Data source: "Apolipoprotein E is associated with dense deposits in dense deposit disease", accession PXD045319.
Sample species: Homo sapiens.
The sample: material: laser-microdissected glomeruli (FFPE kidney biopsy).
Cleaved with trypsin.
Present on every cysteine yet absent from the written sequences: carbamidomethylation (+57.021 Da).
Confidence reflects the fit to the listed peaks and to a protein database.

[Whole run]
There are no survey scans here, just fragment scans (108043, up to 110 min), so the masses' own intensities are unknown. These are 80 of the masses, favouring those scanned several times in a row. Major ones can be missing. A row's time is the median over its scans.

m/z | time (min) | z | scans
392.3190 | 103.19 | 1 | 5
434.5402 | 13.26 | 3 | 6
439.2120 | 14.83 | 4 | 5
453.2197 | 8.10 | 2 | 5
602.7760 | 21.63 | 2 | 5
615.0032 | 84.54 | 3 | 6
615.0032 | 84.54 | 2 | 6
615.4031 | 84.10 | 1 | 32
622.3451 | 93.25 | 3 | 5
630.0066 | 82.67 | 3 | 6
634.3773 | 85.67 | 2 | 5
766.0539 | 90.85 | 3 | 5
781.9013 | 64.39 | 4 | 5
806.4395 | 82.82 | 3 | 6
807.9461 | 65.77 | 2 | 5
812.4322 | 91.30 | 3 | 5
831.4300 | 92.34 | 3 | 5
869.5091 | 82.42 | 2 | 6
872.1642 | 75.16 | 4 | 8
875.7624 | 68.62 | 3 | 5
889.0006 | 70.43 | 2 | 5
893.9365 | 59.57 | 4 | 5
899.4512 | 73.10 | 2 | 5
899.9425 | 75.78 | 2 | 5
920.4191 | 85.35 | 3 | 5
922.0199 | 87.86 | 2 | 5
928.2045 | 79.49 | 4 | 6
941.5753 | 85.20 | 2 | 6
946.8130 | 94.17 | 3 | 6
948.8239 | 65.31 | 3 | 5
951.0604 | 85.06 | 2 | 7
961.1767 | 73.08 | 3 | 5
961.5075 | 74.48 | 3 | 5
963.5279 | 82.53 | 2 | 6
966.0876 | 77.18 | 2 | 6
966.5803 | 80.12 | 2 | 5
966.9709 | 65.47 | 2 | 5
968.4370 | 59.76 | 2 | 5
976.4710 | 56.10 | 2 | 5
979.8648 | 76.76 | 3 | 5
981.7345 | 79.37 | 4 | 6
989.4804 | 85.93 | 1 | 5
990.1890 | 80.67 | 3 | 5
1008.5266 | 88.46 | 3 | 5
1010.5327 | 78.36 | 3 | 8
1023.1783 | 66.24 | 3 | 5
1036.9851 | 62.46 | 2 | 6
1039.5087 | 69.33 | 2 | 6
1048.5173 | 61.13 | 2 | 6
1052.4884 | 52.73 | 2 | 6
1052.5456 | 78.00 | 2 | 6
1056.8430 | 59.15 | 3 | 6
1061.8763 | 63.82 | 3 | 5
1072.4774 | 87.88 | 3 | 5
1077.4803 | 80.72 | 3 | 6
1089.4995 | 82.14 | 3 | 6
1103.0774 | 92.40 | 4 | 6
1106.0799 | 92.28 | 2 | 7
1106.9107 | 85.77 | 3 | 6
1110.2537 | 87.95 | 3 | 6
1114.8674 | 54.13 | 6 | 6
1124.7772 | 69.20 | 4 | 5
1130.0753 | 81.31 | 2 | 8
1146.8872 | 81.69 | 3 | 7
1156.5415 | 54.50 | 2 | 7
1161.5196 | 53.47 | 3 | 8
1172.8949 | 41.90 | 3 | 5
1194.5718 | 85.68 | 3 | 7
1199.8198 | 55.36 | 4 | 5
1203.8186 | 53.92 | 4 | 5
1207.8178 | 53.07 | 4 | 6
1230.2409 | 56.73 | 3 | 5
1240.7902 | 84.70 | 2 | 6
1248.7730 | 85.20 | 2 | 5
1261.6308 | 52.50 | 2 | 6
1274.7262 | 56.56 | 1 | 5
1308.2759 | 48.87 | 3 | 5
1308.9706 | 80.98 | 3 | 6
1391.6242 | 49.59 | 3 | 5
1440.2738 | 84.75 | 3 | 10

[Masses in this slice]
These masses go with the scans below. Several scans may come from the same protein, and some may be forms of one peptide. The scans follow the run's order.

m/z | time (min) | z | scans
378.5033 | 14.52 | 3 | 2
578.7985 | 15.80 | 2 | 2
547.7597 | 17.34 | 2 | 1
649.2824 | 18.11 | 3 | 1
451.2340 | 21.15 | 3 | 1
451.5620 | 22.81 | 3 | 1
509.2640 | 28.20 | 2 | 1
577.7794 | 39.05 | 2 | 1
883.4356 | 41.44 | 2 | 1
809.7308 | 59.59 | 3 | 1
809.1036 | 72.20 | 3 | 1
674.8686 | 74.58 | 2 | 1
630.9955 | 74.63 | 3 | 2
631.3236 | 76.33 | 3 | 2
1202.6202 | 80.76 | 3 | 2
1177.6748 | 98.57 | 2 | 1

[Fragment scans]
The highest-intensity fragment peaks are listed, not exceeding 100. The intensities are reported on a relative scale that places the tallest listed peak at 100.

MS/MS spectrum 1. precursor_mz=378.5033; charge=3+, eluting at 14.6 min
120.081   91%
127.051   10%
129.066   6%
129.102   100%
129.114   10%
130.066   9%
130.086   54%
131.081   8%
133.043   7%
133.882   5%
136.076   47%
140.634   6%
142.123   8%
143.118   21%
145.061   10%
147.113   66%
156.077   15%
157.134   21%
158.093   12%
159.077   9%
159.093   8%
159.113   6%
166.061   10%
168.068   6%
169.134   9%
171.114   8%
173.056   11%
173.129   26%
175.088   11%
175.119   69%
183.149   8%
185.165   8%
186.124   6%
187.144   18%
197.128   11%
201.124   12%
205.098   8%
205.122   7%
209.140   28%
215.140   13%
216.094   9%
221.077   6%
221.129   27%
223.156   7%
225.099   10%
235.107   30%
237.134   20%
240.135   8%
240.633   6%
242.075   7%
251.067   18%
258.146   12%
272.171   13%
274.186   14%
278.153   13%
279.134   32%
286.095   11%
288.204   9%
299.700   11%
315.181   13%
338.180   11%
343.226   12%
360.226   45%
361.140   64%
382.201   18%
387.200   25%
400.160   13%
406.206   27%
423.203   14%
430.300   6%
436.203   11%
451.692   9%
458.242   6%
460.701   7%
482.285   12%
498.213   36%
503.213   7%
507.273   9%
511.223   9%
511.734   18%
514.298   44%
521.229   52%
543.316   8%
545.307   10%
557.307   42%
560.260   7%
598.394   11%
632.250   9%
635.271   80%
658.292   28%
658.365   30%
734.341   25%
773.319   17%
Ions assigned: 175.119: y1 | 338.180: y2 | 498.213: y3 | 635.271: y4 | 734.341: y5 | 436.203: y6^2 | 400.160: b3 | 158.093: y1-NH3 | 235.107: a2 | 120.081: Imm-F | 129.114: Imm-R | 133.043: Imm-C(cam) | 136.076: Imm-Y
ID: DFHVHCYR
Match confidence: very high, 99%
From: Lipoma-preferred partner (LPP, Q93052)

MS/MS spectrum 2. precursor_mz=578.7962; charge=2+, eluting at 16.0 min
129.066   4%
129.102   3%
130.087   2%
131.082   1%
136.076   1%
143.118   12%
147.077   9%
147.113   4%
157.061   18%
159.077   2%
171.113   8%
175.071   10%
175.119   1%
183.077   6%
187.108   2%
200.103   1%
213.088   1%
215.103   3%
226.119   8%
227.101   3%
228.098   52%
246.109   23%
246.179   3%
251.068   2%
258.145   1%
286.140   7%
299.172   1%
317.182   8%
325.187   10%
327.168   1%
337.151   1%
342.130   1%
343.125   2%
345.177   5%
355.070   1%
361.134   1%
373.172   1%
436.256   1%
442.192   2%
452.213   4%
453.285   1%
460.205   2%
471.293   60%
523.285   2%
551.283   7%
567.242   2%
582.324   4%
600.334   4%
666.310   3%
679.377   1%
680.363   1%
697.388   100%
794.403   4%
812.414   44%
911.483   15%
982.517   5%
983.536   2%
Ions assigned: 147.113: y1 | 246.179: y2 | 471.293: y4 | 600.334: y5 | 697.388: y6 | 812.414: y7 | 911.483: y8 | 982.517: y9 | 175.071: b2 | 246.109: b3 | 345.177: b4 | 460.205: b5 | 129.102: y1-H2O | 130.087: y1-NH3 | 453.285: y4-H2O | 582.324: y5-H2O | 679.377: y6-H2O | 680.363: y6-NH3 | 794.403: y7-H2O | 157.061: b2-H2O | 228.098: b3-H2O | 327.168: b4-H2O | 442.192: b5-H2O | 147.077: a2 | 317.182: a4 | 131.082: int. SA-CO | 143.118: int. AV-CO | 159.077: int. SA | 171.113: int. AV | 187.108: int. VD-CO | 213.088: int. DP | 215.103: int. VD | 226.119: int. PQ | 227.101: int. PE | 258.145: int. SAV | 286.140: int. AVD | 325.187: int. PQV | 342.130: int. DPE | 373.172: int. SAVD | 452.213: int. PEPQ | 551.283: int. PEPQV
ID: SSAVDPEPQVK
Match confidence: very high, 99%
From: Heterochromatin protein 1-binding protein 3 (HP1BP3, Q5SSJ5)

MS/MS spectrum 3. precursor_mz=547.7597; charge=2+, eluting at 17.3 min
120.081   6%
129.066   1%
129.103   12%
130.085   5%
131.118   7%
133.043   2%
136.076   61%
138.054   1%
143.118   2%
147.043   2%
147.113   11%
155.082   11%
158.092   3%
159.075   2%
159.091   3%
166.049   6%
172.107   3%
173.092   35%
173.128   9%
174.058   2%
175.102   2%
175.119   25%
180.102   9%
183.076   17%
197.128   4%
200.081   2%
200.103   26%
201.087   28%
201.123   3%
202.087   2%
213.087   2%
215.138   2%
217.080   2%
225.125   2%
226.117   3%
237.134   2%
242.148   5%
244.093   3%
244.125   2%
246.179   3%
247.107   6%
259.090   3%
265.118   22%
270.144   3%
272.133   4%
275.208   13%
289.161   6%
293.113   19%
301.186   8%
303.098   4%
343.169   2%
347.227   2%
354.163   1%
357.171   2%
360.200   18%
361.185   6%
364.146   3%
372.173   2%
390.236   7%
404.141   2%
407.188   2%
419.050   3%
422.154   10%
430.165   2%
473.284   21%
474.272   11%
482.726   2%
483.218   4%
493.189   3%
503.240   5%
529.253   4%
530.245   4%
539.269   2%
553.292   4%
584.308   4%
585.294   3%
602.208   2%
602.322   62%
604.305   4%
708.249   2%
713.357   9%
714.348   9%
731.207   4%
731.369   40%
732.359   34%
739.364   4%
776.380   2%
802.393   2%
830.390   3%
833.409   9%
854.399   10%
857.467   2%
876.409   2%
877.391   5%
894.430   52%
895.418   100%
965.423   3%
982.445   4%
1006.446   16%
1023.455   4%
Ions assigned: 175.119: y1 | 289.161: y2 | 360.200: y3 | 473.284: y4 | 602.322: y5 | 731.369: y6 | 894.430: y7 | 1023.455: y8 | 201.087: b2 | 364.146: b3 | 493.189: b4 | 158.092: y1-NH3 | 272.133: y2-NH3 | 343.169: y3-NH3 | 584.308: y5-H2O | 585.294: y5-NH3 | 713.357: y6-H2O | 714.348: y6-NH3 | 876.409: y7-H2O | 877.391: y7-NH3 | 1006.446: y8-NH3 | 503.240: y8-H2O^2 | 183.076: b2-H2O | 173.092: a2 | 259.090: int. EE | 265.118: int. Q[Deamidated]Y-CO | 293.113: int. Q[Deamidated]Y | 422.154: int. Q[Deamidated]YE | 136.076: Imm-Y
ID: AQ[Deamidated]YEEIANR
Match confidence: moderate, 75%
From: Keratin, type II cytoskeletal 5 (KRT5, P13647) (or a close relative), a common contaminant, if the peptide is right

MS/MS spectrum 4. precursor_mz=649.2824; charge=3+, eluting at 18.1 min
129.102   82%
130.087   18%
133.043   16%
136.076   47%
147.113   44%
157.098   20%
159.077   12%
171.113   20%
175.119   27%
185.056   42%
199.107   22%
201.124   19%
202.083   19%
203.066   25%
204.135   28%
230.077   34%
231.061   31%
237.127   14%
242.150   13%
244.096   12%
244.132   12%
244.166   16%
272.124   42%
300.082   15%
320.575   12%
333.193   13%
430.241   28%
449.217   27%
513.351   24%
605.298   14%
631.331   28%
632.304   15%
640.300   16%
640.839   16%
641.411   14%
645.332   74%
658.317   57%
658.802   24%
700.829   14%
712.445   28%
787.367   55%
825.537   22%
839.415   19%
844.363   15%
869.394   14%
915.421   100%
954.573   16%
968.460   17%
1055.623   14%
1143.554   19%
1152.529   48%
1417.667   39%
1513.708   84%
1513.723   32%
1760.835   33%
Ions assigned: 147.113: y1 | 333.193: y2 | 645.332: y5 | 839.415: y7 | 968.460: y8 | 658.802: y11^2 | 230.077: b2 | 129.102: y1-H2O | 130.087: y1-NH3 | 300.082: b3-NH3 | 202.083: a2 | 136.076: Imm-Y
ID: NDSDPTYGQQ[Deamidated]GHPNTWK
Match confidence: low, 60%
Could also be: N[Deamidated]DSDPTYGQQGHPNTWK [very low, 35%]
From: Lipoma-preferred partner (LPP, Q93052)

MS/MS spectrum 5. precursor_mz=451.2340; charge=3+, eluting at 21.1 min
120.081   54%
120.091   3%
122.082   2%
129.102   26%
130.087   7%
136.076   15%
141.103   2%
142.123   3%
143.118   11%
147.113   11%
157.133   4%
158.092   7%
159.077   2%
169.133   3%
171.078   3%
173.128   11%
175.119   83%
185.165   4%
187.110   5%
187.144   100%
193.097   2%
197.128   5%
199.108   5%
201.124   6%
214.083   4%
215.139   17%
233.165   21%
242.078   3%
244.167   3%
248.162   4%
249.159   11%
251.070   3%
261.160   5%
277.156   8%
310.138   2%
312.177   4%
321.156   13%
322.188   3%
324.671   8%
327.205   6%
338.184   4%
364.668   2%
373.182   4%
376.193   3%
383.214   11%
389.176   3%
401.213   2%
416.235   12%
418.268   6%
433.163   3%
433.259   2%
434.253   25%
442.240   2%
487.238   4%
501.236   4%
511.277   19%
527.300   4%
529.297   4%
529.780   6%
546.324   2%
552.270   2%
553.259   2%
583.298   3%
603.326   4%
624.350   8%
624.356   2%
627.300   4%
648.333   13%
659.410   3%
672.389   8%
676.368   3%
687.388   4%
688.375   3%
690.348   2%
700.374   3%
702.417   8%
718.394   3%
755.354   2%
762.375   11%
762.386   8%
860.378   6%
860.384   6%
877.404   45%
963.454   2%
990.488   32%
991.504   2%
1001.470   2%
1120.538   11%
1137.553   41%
Ions assigned: 175.119: y1 | 312.177: y2 | 383.214: y3 | 511.277: y4 | 648.333: y5 | 324.671: y5^2 | 762.375: y6 | 877.404: y7 | 990.488: y8 | 1137.553: y9 | 215.139: b2 | 158.092: y1-NH3 | 373.182: y6-NH3^2 | 860.378: y7-NH3 | 487.238: y8-NH3^2 | 1120.538: y9-NH3 | 197.128: b2-H2O | 187.144: a2 | 233.165: int. LF-CO | 261.160: int. LF | 120.081: Imm-F
ID: TLFLDNHQAHR
Match confidence: very high, 99%
From: Integrin alpha-8 (ITGA8, P53708)

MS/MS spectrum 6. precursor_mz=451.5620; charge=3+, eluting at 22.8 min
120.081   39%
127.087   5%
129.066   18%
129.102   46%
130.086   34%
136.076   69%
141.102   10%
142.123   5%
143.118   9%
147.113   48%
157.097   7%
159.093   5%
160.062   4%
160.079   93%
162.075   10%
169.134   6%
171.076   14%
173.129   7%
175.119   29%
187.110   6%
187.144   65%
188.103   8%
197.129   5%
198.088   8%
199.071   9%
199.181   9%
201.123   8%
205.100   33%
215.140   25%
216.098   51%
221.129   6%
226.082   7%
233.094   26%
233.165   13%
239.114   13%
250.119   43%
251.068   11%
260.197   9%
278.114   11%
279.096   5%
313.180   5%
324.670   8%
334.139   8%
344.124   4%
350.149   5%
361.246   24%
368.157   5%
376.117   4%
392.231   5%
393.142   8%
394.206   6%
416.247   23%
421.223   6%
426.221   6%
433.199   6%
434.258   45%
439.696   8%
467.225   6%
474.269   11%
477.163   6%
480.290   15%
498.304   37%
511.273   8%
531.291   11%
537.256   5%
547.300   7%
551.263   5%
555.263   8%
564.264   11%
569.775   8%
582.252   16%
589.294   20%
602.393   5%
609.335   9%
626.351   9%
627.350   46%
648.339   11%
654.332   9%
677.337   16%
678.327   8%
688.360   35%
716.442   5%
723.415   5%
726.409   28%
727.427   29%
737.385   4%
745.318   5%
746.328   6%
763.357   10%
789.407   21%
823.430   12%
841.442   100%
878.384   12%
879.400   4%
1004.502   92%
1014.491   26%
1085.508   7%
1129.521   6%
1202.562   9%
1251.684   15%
Against scan 5, the neutral mass is about 0.98 Da heavier. The peaks in common include that scan's b2, y1, y4, y5 and y5^2. Shifted by that mass: scan 5's y6 to 763.357, y7 to 878.384.
Ions assigned: 175.119: y1 | 511.273: y4 | 648.339: y5 | 324.670: y5^2 | 763.357: y6 | 878.384: y7 | 439.696: y7^2 | 569.775: y9^2 | 215.140: b2 | 746.328: y6-NH3 | 197.129: b2-H2O | 187.144: a2 | 120.081: Imm-F
ID: TLFLDN[Deamidated]HQAHR
Match confidence: moderate, 70%
From: Integrin alpha-8 (ITGA8, P53708), if the peptide is right

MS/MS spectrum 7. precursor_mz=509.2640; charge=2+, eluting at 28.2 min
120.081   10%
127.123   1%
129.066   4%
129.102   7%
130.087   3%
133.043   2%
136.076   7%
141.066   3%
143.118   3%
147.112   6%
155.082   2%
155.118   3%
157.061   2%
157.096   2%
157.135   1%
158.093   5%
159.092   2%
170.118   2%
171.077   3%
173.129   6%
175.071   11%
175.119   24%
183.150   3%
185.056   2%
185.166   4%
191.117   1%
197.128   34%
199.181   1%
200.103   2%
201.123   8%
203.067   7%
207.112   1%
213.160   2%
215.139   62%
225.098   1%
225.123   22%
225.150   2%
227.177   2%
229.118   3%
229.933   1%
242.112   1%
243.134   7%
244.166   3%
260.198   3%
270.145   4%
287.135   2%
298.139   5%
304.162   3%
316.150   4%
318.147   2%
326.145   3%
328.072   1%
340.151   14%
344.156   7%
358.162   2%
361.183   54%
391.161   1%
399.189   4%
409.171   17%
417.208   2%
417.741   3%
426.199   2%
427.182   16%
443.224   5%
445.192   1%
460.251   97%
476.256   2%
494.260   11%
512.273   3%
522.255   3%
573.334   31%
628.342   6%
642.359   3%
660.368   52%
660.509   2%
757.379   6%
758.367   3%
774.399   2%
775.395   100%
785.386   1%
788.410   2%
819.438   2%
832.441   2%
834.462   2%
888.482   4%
Ions assigned: 175.119: y1 | 304.162: y2 | 361.183: y3 | 460.251: y4 | 573.334: y5 | 660.368: y6 | 775.395: y7 | 888.482: y8 | 243.134: b2 | 358.162: b3 | 445.192: b4 | 158.093: y1-NH3 | 287.135: y2-NH3 | 344.156: y3-NH3 | 443.224: y4-NH3 | 642.359: y6-H2O | 757.379: y7-H2O | 758.367: y7-NH3 | 225.123: b2-H2O | 340.151: b3-H2O | 427.182: b4-H2O | 215.139: a2 | 129.102: int. VG-CO | 157.096: int. VG | 173.129: int. SI-CO | 175.071: int. DS-CO | 185.056: int. DS-H2O | 185.166: int. IV-CO | 201.123: int. SI | 203.067: int. DS | 213.160: int. IV | 229.118: int. LD | 298.139: int. LDS-H2O | 316.150: int. LDS
ID: Q[Deamidated]LDSIVGER
Match confidence: very high, 99%
From: Keratin, type II cytoskeletal 5 (KRT5, P13647) (or a close relative), a common contaminant

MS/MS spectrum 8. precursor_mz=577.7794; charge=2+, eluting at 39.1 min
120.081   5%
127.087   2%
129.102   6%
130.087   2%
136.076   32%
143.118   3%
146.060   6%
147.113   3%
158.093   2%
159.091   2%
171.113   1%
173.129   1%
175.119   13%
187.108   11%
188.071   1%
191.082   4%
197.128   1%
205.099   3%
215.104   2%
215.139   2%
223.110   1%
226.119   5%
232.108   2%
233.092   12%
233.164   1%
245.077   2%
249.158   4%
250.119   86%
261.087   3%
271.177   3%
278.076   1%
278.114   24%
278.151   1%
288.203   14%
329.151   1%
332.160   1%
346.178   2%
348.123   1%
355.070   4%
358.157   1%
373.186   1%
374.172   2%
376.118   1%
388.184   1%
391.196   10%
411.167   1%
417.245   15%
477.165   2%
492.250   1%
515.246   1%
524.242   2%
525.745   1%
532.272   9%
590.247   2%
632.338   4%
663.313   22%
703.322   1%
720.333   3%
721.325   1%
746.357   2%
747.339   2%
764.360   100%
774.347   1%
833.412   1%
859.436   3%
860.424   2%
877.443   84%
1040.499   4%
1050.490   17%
Ions assigned: 175.119: y1 | 288.203: y2 | 417.245: y3 | 532.272: y4 | 663.313: y5 | 332.160: y5^2 | 764.360: y6 | 877.443: y7 | 1040.499: y8 | 278.114: b2 | 391.196: b3 | 492.250: b4 | 158.093: y1-NH3 | 271.177: y2-NH3 | 515.246: y4-NH3 | 746.357: y6-H2O | 747.339: y6-NH3 | 859.436: y7-H2O | 860.424: y7-NH3 | 261.087: b2-NH3 | 373.186: b3-H2O | 374.172: b3-NH3 | 250.119: a2 | 197.128: int. IT-H2O | 215.139: int. IT | 245.077: int. DE | 346.178: int. ITM | 348.123: int. TMD | 376.118: int. MDE | 477.165: int. TMDE | 136.076: Imm-Y
ID: NYITMDELR
Match confidence: very high, 99%
From: Alpha-actinin-1 (ACTN1, P12814)

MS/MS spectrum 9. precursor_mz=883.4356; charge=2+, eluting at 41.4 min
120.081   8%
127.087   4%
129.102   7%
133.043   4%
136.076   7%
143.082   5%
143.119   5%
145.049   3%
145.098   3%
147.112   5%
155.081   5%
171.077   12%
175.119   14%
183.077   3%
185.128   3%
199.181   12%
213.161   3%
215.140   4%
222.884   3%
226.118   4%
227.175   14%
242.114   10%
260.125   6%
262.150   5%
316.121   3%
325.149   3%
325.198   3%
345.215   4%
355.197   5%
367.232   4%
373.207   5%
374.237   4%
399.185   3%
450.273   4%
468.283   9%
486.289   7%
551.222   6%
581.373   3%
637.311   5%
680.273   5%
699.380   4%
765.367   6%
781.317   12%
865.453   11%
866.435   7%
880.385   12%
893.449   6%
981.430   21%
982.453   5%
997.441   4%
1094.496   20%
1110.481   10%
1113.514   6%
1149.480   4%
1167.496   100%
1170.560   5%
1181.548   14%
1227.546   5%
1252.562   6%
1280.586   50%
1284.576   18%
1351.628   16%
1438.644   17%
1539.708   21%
Ions assigned: 175.119: y1 | 262.150: y2 | 551.222: y4 | 680.273: y5 | 781.317: y6 | 880.385: y7 | 981.430: y8 | 1110.481: y9 | 1167.496: y10 | 1280.586: y11 | 1351.628: y12 | 1438.644: y13 | 1539.708: y14 | 227.175: b2 | 486.289: b5 | 1149.480: y10-H2O | 468.283: b5-H2O | 581.373: b6-H2O | 199.181: a2 | 185.128: int. AI | 215.140: int. LT | 242.114: int. TSA-H2O | 260.125: int. TSA | 373.207: int. LTSA | 133.043: Imm-C(cam)
ID: LLTSAIGETVTECESR
Match confidence: very high, 99%
From: Nesprin-1 (SYNE1, Q8NF91)

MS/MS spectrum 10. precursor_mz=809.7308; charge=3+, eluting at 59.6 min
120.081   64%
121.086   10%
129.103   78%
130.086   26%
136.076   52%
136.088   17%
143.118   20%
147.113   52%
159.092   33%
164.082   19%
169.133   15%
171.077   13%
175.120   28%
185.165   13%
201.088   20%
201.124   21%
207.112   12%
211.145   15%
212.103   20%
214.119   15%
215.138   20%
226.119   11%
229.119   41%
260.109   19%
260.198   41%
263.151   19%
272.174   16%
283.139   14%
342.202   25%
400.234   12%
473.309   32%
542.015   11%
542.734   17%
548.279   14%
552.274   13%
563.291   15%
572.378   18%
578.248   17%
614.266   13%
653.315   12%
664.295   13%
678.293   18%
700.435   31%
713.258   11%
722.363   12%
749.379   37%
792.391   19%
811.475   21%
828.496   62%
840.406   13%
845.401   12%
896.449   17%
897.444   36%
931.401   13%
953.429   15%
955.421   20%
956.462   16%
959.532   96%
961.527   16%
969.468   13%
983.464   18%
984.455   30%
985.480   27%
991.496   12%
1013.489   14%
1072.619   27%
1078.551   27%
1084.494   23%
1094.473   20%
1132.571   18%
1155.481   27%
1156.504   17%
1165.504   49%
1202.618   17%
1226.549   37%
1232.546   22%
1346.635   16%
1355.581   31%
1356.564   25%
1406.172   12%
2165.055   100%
Ions assigned: 147.113: y1 | 260.198: y2 | 473.309: y4 | 572.378: y5 | 700.435: y6 | 828.496: y7 | 959.532: y8 | 1072.619: y9 | 955.421: b10 | 542.734: b11^2 | 1155.481: b12 | 578.248: b12^2 | 1226.549: b13 | 1355.581: b14 | 678.293: b14^2 | 1084.494: b21^2 | 129.103: y1-H2O | 130.086: y1-NH3 | 342.202: y6-NH3^2 | 811.475: y7-NH3 | 226.119: b2-NH3 | 214.119: int. GVG
ID: KNPGVGN[Deamidated]GDDEAAELMQQVNVLK
Match confidence: high, 85%
Could also be: KN[Deamidated]PGVGNGDDEAAELMQQVNVLK [very low, 10%]
From: Microtubule-associated protein RP/EB family member 1 (MAPRE1, Q15691)

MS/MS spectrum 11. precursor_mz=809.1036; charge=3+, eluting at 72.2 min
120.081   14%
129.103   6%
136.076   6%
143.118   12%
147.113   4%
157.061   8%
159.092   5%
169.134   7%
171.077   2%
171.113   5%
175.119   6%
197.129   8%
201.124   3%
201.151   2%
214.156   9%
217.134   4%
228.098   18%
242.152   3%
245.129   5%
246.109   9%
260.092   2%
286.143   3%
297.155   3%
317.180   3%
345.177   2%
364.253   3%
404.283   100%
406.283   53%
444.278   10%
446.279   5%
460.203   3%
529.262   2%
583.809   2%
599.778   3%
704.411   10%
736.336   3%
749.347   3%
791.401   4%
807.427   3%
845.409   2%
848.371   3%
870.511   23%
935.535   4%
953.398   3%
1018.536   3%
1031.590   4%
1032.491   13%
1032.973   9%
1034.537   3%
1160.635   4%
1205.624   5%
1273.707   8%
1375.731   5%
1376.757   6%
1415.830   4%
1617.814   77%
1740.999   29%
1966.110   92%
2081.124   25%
Ions assigned: 175.119: y1 | 704.411: y6 | 1031.590: y9 | 1160.635: y10 | 1273.707: y11 | 1415.830: y12 | 870.511: y15^2 | 1966.110: y17 | 2081.124: y18 | 246.109: b3 | 345.177: b4 | 460.203: b5 | 157.061: b2-H2O | 228.098: b3-H2O | 286.143: int. AVD | 120.081: Imm-F
ID: SSAVDPEPQVK[Methyl]LEDVLPLAFTR
Match confidence: low, 40%
From: Heterochromatin protein 1-binding protein 3 (HP1BP3, Q5SSJ5), if the peptide is right

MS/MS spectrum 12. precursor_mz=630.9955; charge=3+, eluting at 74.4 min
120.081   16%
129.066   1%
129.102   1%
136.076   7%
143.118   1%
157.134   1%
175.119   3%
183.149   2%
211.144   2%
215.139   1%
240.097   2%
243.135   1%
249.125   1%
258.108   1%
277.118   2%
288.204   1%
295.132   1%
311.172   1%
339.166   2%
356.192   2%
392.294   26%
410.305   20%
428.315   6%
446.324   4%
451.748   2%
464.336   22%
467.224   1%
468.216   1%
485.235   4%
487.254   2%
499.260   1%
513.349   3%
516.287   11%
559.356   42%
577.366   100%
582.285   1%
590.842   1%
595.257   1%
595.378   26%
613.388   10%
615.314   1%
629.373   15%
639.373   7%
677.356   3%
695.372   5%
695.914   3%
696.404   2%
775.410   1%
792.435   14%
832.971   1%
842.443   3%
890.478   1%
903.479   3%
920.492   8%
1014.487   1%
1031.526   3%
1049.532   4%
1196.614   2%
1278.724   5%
Ions assigned: 175.119: y1 | 288.204: y2 | 516.287: y4 | 629.373: y5 | 792.435: y6 | 920.492: y7 | 1049.532: y8 | 1196.614: y9 | 356.192: b3 | 485.235: b4 | 582.285: b5 | 695.372: b6 | 842.443: b7 | 499.260: y4-NH3 | 775.410: y6-NH3 | 903.479: y7-NH3 | 1031.526: y8-H2O | 339.166: b3-NH3 | 467.224: b4-H2O | 677.356: b6-H2O | 487.254: int. EPLF | 615.314: int. PLFEQ | 120.081: Imm-F | 136.076: Imm-Y
ID: QNLEPLFEQYINNLR
Match confidence: very high, 99%
From: Keratin, type II cytoskeletal 5 (KRT5, P13647) (or a close relative), a common contaminant

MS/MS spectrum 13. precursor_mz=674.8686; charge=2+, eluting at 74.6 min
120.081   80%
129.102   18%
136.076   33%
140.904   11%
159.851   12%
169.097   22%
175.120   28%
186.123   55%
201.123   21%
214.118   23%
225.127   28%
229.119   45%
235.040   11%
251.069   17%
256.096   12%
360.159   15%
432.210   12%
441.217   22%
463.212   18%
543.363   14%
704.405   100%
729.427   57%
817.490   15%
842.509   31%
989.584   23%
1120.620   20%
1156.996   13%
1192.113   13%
Ions assigned: 175.120: y1 | 543.363: y5 | 729.427: y7 | 842.509: y8 | 989.584: y9 | 1120.620: y10 | 229.119: b2 | 360.159: b3 | 201.123: a2 | 120.081: Imm-F
ID: VEMFLGELLAAR
Match confidence: very high, 99%
From: Nesprin-1 (SYNE1, Q8NF91)

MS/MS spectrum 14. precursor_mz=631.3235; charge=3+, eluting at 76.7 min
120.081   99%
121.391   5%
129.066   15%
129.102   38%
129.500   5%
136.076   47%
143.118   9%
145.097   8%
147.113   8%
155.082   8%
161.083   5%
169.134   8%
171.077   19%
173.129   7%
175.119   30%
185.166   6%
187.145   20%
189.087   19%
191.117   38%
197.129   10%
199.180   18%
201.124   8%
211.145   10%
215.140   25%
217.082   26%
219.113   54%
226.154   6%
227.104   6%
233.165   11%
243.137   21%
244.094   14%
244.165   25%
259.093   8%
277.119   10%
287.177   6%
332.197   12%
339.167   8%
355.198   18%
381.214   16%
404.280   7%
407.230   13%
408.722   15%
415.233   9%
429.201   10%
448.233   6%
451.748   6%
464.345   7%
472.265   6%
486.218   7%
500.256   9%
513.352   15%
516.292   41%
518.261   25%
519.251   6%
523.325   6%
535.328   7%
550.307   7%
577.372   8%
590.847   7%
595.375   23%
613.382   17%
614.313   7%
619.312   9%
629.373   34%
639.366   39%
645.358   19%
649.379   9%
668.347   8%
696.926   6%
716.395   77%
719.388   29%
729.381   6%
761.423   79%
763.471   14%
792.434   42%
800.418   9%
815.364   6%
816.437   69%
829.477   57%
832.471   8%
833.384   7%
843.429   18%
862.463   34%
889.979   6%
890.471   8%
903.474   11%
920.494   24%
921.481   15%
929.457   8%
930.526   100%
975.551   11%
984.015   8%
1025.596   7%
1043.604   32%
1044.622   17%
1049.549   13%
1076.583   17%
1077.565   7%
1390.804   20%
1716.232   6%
Against scan 12, this peptide measures about 0.98 Da heavier. Shared peaks include that scan's y1, y4, y5, y6, y7 and y8. Moved by the same mass: that scan's b4 to 486.218, b7 to 843.429.
Ions assigned: 175.119: y1 | 516.292: y4 | 629.373: y5 | 792.434: y6 | 920.494: y7 | 1049.549: y8 | 244.094: b2 | 486.218: b4 | 843.429: b7 | 903.474: y7-NH3 | 816.437: y13-NH3^2 | 339.167: b3-H2O | 518.261: int. LFEQ | 120.081: Imm-F | 136.076: Imm-Y
ID: QN[Deamidated]LEPLFEQYINNLR
Match confidence: low, 60%
Could also be: Q[Deamidated]NLEPLFEQYINNLR [low, 40%]
From: Keratin, type II cytoskeletal 5 (KRT5, P13647) (or a close relative), a common contaminant

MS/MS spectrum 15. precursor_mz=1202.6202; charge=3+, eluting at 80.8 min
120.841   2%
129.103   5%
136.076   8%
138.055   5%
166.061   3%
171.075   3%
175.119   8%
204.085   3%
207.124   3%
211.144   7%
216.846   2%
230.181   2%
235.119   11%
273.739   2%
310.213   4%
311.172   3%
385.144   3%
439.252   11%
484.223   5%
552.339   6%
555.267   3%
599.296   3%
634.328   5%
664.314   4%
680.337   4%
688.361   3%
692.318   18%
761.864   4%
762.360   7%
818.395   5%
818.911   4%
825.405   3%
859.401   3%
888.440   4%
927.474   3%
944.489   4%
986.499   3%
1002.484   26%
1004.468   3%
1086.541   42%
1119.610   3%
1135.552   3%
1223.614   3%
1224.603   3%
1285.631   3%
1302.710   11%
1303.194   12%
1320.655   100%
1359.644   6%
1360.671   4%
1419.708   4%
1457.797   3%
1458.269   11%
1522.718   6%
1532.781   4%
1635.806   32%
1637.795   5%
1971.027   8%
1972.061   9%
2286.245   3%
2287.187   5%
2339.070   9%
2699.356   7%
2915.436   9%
Ions assigned: 175.119: y1 | 688.361: y6 | 1086.541: y10 | 1223.614: y11 | 1320.655: y12 | 1419.708: y13 | 1532.781: y14 | 1971.027: y18 | 1302.710: y23^2 | 1457.797: y26^2 | 484.223: b4 | 555.267: b5 | 692.318: b6 | 888.440: b8 | 1002.484: b9 | 1359.644: b12 | 680.337: b12^2 | 1522.718: b13 | 761.864: b13^2 | 1635.806: b14 | 818.395: b14^2 | 207.124: int. HP-CO | 211.144: int. IP | 235.119: int. HP | 310.213: int. PLV | 311.172: int. PVN | 439.252: int. PLVE | 552.339: int. PLVEL | 634.328: int. PPYYI | 136.076: Imm-Y
ID: [Gln->pyro-Glu]-QCIVAHPVNPPYYIPLVELVPHPETAPTTVDR
Match confidence: high, 90%
From: Lambda-crystallin homolog (CRYL1, Q9Y2S2)

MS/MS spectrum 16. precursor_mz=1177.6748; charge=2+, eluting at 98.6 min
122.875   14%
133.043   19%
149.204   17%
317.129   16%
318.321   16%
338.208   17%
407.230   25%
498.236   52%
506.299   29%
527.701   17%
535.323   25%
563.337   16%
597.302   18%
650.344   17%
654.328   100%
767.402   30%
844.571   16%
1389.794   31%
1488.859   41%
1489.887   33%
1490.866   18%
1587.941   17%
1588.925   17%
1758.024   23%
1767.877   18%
Ions assigned: 407.230: y3 | 535.323: y4 | 650.344: y5 | 1389.794: y12 | 1488.859: y13 | 1587.941: y14 | 1758.024: y16 | 338.208: b3 | 498.236: b4 | 597.302: b5 | 654.328: b6 | 767.402: b7 | 1588.925: b15-NH3 | 317.129: int. CVG | 133.043: Imm-C(cam)
ID: [Gln->pyro-Glu]-QILCVGLVVLDVISLVDKYPK
Match confidence: very high, 99%
From: Ketohexokinase (KHK, P50053)

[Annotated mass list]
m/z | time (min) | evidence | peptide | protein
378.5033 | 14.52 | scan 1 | DFHVHCYR | LPP
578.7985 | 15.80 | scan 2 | SSAVDPEPQVK | HP1BP3
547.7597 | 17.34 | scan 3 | AQ[Deamidated]YEEIANR (uncertain) | KRT5 (or a close relative), a contaminant, if the peptide is right
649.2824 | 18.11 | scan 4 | NDSDPTYGQQ[Deamidated]GHPNTWK (site uncertain) | LPP
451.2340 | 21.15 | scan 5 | TLFLDNHQAHR | ITGA8
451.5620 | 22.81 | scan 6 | TLFLDN[Deamidated]HQAHR (uncertain) | ITGA8, if the peptide is right
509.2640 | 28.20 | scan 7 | Q[Deamidated]LDSIVGER | KRT5 (or a close relative), a contaminant
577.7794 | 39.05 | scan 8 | NYITMDELR | ACTN1
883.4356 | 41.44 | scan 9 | LLTSAIGETVTECESR | SYNE1
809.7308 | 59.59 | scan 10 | KNPGVGN[Deamidated]GDDEAAELMQQVNVLK (site uncertain) | MAPRE1
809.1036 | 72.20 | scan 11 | SSAVDPEPQVK[Methyl]LEDVLPLAFTR (only a guess) | HP1BP3, if the peptide is right
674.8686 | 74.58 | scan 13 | VEMFLGELLAAR | SYNE1
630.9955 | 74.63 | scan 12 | QNLEPLFEQYINNLR | KRT5 (or a close relative), a contaminant
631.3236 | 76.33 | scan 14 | QN[Deamidated]LEPLFEQYINNLR (site uncertain) | KRT5 (or a close relative), a contaminant
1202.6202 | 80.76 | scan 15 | [Gln->pyro-Glu]-QCIVAHPVNPPYYIPLVELVPHPETAPTTVDR | CRYL1
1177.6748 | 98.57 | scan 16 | [Gln->pyro-Glu]-QILCVGLVVLDVISLVDKYPK | KHK

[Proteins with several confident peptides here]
- Scans 1 and 4: 2 peptides of Lipoma-preferred partner (LPP, Q93052). These scans cover residues 311-327 and 561-568 of its 612 residues.
- Scans 7, 12 and 14: 2 peptides of Keratin, type II cytoskeletal 5 (KRT5, P13647), a common contaminant. These scans cover residues 213-227 and 229-237 of its 590 residues. Each could also come from a close relative. Scan 3 may belong here too.
- Scans 9 and 13: 2 peptides of Nesprin-1 (SYNE1, Q8NF91). These scans cover residues 2560-2571 and 4867-4882 of its 8797 residues.